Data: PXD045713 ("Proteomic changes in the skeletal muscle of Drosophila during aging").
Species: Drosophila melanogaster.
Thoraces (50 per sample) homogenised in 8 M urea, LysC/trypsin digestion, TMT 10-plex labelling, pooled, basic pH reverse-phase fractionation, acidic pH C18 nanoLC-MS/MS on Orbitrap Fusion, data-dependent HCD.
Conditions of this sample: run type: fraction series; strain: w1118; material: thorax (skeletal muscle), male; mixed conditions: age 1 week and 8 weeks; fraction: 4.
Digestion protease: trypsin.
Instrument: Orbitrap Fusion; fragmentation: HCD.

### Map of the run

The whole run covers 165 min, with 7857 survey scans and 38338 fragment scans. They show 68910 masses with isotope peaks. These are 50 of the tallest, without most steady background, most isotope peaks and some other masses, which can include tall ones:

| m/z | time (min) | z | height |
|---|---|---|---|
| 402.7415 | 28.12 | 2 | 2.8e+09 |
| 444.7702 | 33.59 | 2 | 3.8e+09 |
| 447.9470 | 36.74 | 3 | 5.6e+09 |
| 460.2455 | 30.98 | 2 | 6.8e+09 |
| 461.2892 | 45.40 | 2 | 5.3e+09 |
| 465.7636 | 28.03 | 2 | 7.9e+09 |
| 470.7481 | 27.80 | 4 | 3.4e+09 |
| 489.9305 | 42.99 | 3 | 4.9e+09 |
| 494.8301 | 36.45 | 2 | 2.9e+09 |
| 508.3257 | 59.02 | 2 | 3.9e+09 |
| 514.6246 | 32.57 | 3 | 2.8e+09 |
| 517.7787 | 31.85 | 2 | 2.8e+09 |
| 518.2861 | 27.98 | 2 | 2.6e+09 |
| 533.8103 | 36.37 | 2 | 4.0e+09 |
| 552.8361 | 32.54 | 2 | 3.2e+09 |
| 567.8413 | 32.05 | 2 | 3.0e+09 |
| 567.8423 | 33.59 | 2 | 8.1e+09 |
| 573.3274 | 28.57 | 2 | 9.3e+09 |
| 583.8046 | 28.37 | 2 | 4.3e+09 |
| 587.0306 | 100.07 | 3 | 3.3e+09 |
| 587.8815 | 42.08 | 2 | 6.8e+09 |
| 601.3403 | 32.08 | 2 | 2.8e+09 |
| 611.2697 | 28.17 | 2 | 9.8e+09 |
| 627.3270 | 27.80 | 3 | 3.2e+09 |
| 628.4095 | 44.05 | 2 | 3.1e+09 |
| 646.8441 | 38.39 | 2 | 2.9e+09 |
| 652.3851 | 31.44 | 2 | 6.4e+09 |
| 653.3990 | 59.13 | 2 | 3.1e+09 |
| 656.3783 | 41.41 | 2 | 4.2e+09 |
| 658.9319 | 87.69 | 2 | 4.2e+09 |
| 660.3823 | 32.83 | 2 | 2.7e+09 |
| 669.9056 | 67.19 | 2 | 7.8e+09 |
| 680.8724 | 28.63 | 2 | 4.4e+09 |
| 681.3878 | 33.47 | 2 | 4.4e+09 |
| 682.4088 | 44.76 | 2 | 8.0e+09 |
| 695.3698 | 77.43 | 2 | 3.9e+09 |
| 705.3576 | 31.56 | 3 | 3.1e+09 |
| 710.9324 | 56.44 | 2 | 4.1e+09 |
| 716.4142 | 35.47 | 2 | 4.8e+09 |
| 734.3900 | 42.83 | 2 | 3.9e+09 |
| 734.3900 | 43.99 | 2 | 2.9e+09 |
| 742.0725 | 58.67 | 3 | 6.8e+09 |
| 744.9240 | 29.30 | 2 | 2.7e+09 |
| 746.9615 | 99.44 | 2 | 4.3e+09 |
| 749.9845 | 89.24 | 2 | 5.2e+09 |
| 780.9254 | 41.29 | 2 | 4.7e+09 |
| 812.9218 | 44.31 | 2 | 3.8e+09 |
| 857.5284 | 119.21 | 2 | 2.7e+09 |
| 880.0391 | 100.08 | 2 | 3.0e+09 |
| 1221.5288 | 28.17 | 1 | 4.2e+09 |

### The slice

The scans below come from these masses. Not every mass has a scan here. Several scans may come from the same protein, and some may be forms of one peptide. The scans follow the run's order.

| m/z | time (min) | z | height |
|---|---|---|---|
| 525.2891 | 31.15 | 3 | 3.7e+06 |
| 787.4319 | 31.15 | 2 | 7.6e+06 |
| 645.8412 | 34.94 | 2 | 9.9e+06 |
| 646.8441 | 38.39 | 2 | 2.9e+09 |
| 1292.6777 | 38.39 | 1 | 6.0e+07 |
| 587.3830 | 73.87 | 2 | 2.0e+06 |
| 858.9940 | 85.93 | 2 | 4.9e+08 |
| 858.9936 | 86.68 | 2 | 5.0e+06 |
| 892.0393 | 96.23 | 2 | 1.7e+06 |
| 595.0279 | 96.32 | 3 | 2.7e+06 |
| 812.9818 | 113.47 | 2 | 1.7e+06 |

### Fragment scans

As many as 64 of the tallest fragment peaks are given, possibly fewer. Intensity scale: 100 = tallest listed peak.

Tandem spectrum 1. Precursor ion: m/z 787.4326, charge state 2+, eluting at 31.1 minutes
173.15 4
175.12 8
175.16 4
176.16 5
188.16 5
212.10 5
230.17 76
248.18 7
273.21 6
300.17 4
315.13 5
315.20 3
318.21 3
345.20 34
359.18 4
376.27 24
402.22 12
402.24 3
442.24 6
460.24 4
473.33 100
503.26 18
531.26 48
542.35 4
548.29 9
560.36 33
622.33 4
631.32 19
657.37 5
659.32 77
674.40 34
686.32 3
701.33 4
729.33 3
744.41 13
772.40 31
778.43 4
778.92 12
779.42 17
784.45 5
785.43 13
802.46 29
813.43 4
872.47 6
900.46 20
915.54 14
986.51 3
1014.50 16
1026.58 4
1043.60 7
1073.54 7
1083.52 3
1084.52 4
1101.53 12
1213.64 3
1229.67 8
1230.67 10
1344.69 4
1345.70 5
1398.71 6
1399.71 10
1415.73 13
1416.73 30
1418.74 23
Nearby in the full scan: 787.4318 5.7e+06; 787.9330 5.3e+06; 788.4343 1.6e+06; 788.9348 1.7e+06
Peptide call: (tmt)-DGEQIQNSPK(tmt), probability 99%
Fragment annotation: 376.27: y1 +K(tmt), 473.33: y2 +P, 560.36: y3 +S, 674.40: y4 +N, 802.46: y5 +Q, 915.54: y6 +I, 1043.60: y7 +Q, 1229.67: y9 +GE, 345.20: b1 +(tmt)-D, 402.22: b2 +G, 531.26: b3 +E, 659.32: b4 +Q, 772.40: b5 +I, 900.46: b6 +Q, 1014.50: b7 +N, 1101.53: b8 +S, 542.35: y3-18, 657.37: y4-17, 784.45: y5-18, 785.43: y5-17, 1026.58: y7-17, 1083.52: b8-18, 503.26: a3, 631.32: a4, 744.41: a5, 872.47: a6, 986.51: a7, 1073.54: a8, 778.43: precursor-18^2, 778.92: precursor-17^2, 315.13: int(GEQ), 230.17: cleaved tag, 779.42: precursor-17^2 isotope, 1084.52: b8-18 isotope, 1230.67: y9 isotope

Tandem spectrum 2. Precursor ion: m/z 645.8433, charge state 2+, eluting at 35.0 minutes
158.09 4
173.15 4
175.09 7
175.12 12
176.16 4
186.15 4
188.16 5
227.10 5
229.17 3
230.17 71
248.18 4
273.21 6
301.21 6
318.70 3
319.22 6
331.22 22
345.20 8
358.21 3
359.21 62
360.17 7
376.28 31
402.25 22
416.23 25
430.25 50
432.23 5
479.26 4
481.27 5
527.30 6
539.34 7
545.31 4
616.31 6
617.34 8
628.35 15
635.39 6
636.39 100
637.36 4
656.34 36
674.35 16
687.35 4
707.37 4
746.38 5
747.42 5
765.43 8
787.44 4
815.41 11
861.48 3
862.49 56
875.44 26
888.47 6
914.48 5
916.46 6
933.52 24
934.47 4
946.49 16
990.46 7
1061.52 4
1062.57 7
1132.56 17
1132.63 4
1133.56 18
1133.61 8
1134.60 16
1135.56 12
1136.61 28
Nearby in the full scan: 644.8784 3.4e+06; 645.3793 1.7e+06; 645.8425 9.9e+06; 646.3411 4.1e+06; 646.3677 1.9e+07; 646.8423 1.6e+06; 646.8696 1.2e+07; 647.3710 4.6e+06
Peptide call: (tmt)-DSIEIQSGGR, probability 90%
Fragment annotation: 175.12: y1 +R, 617.34: y6, 746.38: y7 +E, 946.49: y9 +SI, 345.20: b1 +(tmt)-D, 432.23: b2 +S, 545.31: b3 +I, 674.35: b4 +E, 787.44: b5 +I, 158.09: y1-17, 527.30: b3-18, 656.34: b4-18, 230.17: cleaved tag

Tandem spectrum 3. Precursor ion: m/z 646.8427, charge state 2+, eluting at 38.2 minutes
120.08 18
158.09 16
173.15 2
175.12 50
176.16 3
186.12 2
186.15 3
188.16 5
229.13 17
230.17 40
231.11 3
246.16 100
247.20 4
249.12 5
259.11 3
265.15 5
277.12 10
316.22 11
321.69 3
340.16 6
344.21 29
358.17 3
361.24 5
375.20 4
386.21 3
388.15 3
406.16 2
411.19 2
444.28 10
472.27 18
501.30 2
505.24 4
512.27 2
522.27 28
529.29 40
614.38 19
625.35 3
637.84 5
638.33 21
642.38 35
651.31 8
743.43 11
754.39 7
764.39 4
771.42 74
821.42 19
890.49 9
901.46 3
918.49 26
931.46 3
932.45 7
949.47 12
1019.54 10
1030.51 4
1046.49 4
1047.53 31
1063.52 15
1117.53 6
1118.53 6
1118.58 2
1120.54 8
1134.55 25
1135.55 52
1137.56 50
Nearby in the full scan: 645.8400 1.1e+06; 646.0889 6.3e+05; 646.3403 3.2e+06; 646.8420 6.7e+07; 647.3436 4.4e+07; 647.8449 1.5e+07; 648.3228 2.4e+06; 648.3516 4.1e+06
Peptide call: (tmt)-NQGIEFEAR, probability 99%
Fragment annotation: 175.12: y1 +R, 246.16: y2 +A, 375.20: y3 +E, 522.27: y4 +F, 651.31: y5 +E, 764.39: y6 +I, 821.42: y7 +G, 949.47: y8 +Q, 344.21: b1 +(tmt)-N, 472.27: b2 +Q, 529.29: b3 +G, 642.38: b4 +I, 771.42: b5 +E, 918.49: b6 +F, 1047.53: b7 +E, 1118.58: b8 +A, 158.09: y1-17, 229.13: y2-17, 358.17: y3-17, 505.24: y4-17, 931.46: y8-18, 932.45: y8-17, 512.27: b3-17, 625.35: b4-17, 754.39: b5-17, 901.46: b6-17, 1030.51: b7-17, 316.22: a1, 444.28: a2, 501.30: a3, 614.38: a4, 743.43: a5, 890.49: a6, 1019.54: a7, 637.84: precursor-18^2, 638.33: precursor-17^2, 249.12: int(EF-28), 259.11: int(EF-18), 277.12: int(EF), 388.15: int(EFE-18), 406.16: int(EFE), 120.08: imm F, 230.17: cleaved tag

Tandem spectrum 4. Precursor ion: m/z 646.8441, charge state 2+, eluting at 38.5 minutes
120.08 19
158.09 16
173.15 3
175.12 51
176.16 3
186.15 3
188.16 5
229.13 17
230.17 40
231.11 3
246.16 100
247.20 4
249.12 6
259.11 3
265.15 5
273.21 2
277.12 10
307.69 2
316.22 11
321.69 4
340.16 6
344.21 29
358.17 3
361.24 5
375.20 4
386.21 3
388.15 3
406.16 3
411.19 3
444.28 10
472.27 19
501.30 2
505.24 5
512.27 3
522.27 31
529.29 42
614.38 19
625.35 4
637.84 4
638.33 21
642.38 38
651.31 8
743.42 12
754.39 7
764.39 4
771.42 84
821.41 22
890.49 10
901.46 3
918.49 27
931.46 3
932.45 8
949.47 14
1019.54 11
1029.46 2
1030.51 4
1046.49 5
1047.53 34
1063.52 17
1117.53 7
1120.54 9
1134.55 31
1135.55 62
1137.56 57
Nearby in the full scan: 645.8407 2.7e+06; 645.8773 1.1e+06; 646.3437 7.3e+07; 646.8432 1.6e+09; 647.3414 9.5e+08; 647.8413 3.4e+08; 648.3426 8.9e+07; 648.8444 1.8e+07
Same precursor as scan 3 and at about the same time. Recurring here: that scan's y1, y2, y3, y4, y5, y6, y7 and y8.
Peptide call: (tmt)-NQGIEFEAR, probability 99%
Fragment annotation: 175.12: y1 +R, 246.16: y2 +A, 375.20: y3 +E, 522.27: y4 +F, 651.31: y5 +E, 764.39: y6 +I, 821.41: y7 +G, 949.47: y8 +Q, 344.21: b1 +(tmt)-N, 472.27: b2 +Q, 529.29: b3 +G, 642.38: b4 +I, 771.42: b5 +E, 918.49: b6 +F, 1047.53: b7 +E, 158.09: y1-17, 229.13: y2-17, 358.17: y3-17, 505.24: y4-17, 931.46: y8-18, 932.45: y8-17, 512.27: b3-17, 625.35: b4-17, 754.39: b5-17, 901.46: b6-17, 1030.51: b7-17, 316.22: a1, 444.28: a2, 501.30: a3, 614.38: a4, 743.42: a5, 890.49: a6, 1019.54: a7, 637.84: precursor-18^2, 638.33: precursor-17^2, 249.12: int(EF-28), 259.11: int(EF-18), 277.12: int(EF), 388.15: int(EFE-18), 406.16: int(EFE), 120.08: imm F, 230.17: cleaved tag

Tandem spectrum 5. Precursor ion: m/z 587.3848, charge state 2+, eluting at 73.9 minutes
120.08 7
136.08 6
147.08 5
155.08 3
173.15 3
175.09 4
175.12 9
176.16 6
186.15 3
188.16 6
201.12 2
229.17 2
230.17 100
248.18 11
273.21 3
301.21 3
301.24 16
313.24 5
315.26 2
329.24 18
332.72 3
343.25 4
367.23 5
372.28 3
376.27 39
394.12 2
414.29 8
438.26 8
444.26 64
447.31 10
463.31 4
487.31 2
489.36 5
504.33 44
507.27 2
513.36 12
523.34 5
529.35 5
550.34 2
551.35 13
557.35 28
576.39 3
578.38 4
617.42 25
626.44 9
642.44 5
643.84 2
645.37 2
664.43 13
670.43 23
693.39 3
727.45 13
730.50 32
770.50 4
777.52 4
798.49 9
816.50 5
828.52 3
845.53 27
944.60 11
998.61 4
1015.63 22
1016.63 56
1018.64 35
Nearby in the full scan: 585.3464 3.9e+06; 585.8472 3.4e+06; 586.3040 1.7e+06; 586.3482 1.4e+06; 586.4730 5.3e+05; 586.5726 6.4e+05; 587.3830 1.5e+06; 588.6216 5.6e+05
Peptide call: (tmt)-VDLLGAK(tmt), probability 99%
Fragment annotation: 376.27: y1 +K(tmt), 447.31: y2 +A, 504.33: y3 +G, 617.42: y4 +L, 730.50: y5 +L, 845.53: y6 +D, 329.24: b1 +(tmt)-V, 444.26: b2 +D, 557.35: b3 +L, 670.43: b4 +L, 727.45: b5 +G, 798.49: b6 +A, 487.31: y3-17, 301.24: a1, 529.35: a3, 642.44: a4, 770.50: a6, 578.38: precursor-18^2, 230.17: cleaved tag

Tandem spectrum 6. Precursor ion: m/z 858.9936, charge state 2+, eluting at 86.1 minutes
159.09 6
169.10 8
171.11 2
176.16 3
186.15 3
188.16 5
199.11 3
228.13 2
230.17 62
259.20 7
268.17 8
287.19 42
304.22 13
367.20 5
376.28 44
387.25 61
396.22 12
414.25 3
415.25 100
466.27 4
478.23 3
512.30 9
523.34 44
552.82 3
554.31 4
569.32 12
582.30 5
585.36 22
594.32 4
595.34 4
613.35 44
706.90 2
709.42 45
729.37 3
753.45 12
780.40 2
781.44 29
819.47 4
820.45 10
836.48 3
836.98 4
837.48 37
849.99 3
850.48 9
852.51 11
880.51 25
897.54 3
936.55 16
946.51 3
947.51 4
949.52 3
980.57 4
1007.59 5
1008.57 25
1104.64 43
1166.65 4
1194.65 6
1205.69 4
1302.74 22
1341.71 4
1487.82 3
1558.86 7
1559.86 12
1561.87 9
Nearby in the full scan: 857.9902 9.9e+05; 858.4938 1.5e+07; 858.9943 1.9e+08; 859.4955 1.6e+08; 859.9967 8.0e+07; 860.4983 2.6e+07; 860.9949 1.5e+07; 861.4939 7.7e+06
Peptide call: (tmt)-GQPTPAVQWFK(tmt), probability 99%
Fragment annotation: 376.28: y1 +K(tmt), 523.34: y2 +F, 709.42: y3 +W, 837.48: y4 +Q, 936.55: y5 +V, 1007.59: y6 +A, 1104.64: y7 +P, 552.82: y7^2, 1205.69: y8 +T, 1302.74: y9 +P, 287.19: b1 +(tmt)-G, 415.25: b2 +Q, 512.30: b3 +P, 613.35: b4 +T, 781.44: b6 +PA, 880.51: b7 +V, 1008.57: b8 +Q, 1194.65: b9 +W, 1341.71: b10 +F, 819.47: y4-18, 820.45: y4-17, 706.90: y10-18^2, 595.34: b4-18, 259.20: a1, 387.25: a2, 585.36: a4, 753.45: a6, 852.51: a7, 980.57: a8, 1166.65: a9, 849.99: precursor-18^2, 850.48: precursor-17^2, 169.10: int(PA), 171.11: int(AV), 199.11: int(PT), 228.13: int(VQ), 268.17: int(PAV), 367.20: int(PTPA), 396.22: int(PAVQ), 466.27: int(PTPAV), 582.30: int(PAVQW), 594.32: int(PTPAVQ), 729.37: int(PAVQWF), 159.09: imm W, 230.17: cleaved tag

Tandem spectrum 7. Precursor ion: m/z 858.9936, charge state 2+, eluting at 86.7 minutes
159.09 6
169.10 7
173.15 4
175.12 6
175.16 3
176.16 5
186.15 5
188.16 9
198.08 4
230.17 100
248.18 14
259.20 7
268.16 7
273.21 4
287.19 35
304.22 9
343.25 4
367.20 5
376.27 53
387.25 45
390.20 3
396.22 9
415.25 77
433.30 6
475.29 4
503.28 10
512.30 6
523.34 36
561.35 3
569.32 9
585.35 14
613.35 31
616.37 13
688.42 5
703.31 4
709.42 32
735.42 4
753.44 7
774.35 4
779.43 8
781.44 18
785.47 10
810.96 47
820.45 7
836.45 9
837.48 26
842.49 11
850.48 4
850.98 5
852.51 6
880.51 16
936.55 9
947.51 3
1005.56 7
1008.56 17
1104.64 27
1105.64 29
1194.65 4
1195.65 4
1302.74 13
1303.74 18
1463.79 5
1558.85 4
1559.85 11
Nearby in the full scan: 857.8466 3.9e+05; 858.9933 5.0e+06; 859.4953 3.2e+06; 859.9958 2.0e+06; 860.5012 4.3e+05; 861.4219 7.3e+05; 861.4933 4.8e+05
The same precursor as scan 6. Shared peaks include that scan's b9, y1, y2, y3, y4, y5, y7 and y9.
Peptide call: (tmt)-GQPTPAVQWFK(tmt), probability 99%
Fragment annotation: 376.27: y1 +K(tmt), 523.34: y2 +F, 709.42: y3 +W, 837.48: y4 +Q, 936.55: y5 +V, 1104.64: y7 +PA, 1302.74: y9 +PT, 287.19: b1 +(tmt)-G, 415.25: b2 +Q, 512.30: b3 +P, 613.35: b4 +T, 781.44: b6 +PA, 880.51: b7 +V, 1008.56: b8 +Q, 1194.65: b9 +W, 820.45: y4-17, 259.20: a1, 387.25: a2, 585.35: a4, 753.44: a6, 852.51: a7, 850.48: precursor-17^2, 169.10: int(PA), 268.16: int(PAV), 367.20: int(PTPA), 396.22: int(PAVQ), 159.09: imm W, 230.17: cleaved tag, 850.98: precursor-17^2 isotope, 1105.64: y7 isotope, 1195.65: b9 isotope, 1303.74: y9 isotope

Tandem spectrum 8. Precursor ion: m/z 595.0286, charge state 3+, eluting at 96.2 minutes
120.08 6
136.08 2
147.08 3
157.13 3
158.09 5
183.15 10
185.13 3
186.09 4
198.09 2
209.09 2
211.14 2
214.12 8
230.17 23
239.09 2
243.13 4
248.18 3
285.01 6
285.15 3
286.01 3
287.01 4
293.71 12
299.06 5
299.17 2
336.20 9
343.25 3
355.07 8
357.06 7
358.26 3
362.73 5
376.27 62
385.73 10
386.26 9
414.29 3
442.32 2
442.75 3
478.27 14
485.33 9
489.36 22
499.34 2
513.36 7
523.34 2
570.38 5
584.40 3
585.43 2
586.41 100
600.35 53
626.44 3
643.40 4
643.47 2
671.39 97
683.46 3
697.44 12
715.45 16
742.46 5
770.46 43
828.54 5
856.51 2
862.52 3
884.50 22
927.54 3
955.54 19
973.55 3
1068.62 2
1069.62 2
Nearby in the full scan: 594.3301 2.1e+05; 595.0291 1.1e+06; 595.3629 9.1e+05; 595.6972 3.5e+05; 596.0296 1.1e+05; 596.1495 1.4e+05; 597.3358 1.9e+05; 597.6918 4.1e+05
Peptide call: (tmt)-GVVDAVNALEPIK(tmt), probability 99%
Fragment annotation: 376.27: y1 +K(tmt), 489.36: y2 +I, 586.41: y3 +P, 293.71: y3^2, 715.45: y4 +E, 828.54: y5 +L, 386.26: b2 +(tmt)-GV, 485.33: b3 +V, 600.35: b4 +D, 671.39: b5 +A, 770.46: b6 +V, 884.50: b7 +N, 955.54: b8 +A, 1068.62: b9 +L, 697.44: y4-18, 358.26: a2, 643.40: a5, 742.46: a6, 856.51: a7, 927.54: a8, 157.13: int(AL-28), 158.09: int(NA-28), 183.15: int(PI-28), 185.13: int(AL), 186.09: int(NA), 211.14: int(PI), 214.12: int(VN), 243.13: int(LE), 285.15: int(AVN), 299.17: int(NAL), 230.17: cleaved tag, 1069.62: b9 isotope

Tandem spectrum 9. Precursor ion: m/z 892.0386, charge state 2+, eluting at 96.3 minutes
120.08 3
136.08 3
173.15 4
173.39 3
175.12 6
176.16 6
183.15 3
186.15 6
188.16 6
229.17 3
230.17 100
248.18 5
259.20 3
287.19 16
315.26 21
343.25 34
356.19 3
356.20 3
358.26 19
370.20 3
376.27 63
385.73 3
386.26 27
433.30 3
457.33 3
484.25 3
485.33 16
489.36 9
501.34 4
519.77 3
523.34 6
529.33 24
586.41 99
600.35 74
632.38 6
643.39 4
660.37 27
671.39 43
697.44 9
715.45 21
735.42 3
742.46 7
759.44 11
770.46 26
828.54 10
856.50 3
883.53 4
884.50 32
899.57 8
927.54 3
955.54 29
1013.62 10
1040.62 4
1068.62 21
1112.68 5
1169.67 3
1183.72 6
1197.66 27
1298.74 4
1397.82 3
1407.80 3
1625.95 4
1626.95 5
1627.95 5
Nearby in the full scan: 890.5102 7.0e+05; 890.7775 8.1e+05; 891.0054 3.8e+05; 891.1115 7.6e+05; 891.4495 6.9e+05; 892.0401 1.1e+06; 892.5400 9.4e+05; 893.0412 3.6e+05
The same neutral mass as scan 8, in a different charge state and at about the same time. The peaks in common include that scan's b7, b8, b9, y1, y2, y3, y4 and y5.
Peptide call: (tmt)-GVVDAVNALEPIK(tmt), probability 99%
Fragment annotation: 376.27: y1 +K(tmt), 489.36: y2 +I, 586.41: y3 +P, 715.45: y4 +E, 828.54: y5 +L, 899.57: y6 +A, 1013.62: y7 +N, 1112.68: y8 +V, 1183.72: y9 +A, 1298.74: y10 +D, 1397.82: y11 +V, 287.19: b1 +(tmt)-G, 386.26: b2 +V, 485.33: b3 +V, 600.35: b4 +D, 671.39: b5 +A, 770.46: b6 +V, 884.50: b7 +N, 955.54: b8 +A, 1068.62: b9 +L, 1197.66: b10 +E, 1407.80: b12 +PI, 697.44: y4-18, 259.20: a1, 358.26: a2, 457.33: a3, 643.39: a5, 742.46: a6, 856.50: a7, 927.54: a8, 1040.62: a9, 1169.67: a10, 883.53: precursor-17^2, 356.19: int(AVNA), 230.17: cleaved tag

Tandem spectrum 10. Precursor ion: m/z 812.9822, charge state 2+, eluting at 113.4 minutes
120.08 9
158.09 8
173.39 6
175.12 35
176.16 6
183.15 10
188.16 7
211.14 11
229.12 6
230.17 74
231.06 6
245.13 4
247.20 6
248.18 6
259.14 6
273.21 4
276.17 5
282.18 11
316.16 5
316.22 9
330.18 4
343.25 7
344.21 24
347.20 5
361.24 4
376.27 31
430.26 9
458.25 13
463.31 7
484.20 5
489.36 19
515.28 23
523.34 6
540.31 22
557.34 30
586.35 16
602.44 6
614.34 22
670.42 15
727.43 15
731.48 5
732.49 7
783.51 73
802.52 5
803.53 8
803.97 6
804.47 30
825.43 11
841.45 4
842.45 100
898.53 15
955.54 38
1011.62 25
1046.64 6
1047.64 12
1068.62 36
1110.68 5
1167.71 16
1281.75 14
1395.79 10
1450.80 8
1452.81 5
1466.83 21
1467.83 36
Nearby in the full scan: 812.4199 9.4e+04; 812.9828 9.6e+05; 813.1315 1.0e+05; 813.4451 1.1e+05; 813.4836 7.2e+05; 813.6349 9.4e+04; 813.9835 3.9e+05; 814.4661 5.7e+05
Peptide call: (tmt)-NNGVLDILPLATR, probability 99%
Fragment annotation: 175.12: y1 +R, 276.17: y2 +T, 347.20: y3 +A, 557.34: y5 +PL, 670.42: y6 +L, 783.51: y7 +I, 898.53: y8 +D, 1011.62: y9 +L, 1110.68: y10 +V, 1167.71: y11 +G, 1281.75: y12 +N, 344.21: b1 +(tmt)-N, 458.25: b2 +N, 515.28: b3 +G, 614.34: b4 +V, 727.43: b5 +L, 842.45: b6 +D, 955.54: b7 +I, 1068.62: b8 +L, 158.09: y1-17, 259.14: y2-17, 330.18: y3-17, 540.31: y5-17, 825.43: b6-17, 316.22: a1, 430.26: a2, 586.35: a4, 803.97: precursor-18^2, 804.47: precursor-17^2, 183.15: int(LP-28), 211.14: int(LP), 229.12: int(LD), 282.18: int(PLA), 230.17: cleaved tag

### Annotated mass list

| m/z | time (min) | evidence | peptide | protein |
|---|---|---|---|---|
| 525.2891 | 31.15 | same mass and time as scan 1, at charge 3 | (tmt)-DGEQIQNSPK(tmt) | Strn-Mlck |
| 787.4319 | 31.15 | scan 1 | (tmt)-DGEQIQNSPK(tmt) | Strn-Mlck |
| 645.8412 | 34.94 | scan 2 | (tmt)-DSIEIQSGGR | Strn-Mlck |
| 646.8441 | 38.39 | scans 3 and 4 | (tmt)-NQGIEFEAR | Ak1 |
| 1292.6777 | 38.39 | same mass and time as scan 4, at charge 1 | (tmt)-NQGIEFEAR | Ak1 |
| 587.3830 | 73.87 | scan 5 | (tmt)-VDLLGAK(tmt) | CG17141 |
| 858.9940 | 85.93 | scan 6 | (tmt)-GQPTPAVQWFK(tmt) | Strn-Mlck |
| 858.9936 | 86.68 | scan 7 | (tmt)-GQPTPAVQWFK(tmt) | Strn-Mlck |
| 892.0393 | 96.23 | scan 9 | (tmt)-GVVDAVNALEPIK(tmt) | GstS1 |
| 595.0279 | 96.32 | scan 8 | (tmt)-GVVDAVNALEPIK(tmt) | GstS1 |
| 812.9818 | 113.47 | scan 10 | (tmt)-NNGVLDILPLATR | CG17141 |

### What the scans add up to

- Scans 1, 2, 6 and 7: 3 peptides of Stretchin-Mlck, isoform R (Strn-Mlck, A1ZA73). These scans cover residues 1093-1113 and 1281-1290 of its 1918 residues.
- Scans 5 and 10: 2 peptides of Mitochondrial ribosome-associated GTPase 1 (CG17141, Q9VCU5). These scans cover residues 80-86 and 115-127 of its 323 residues.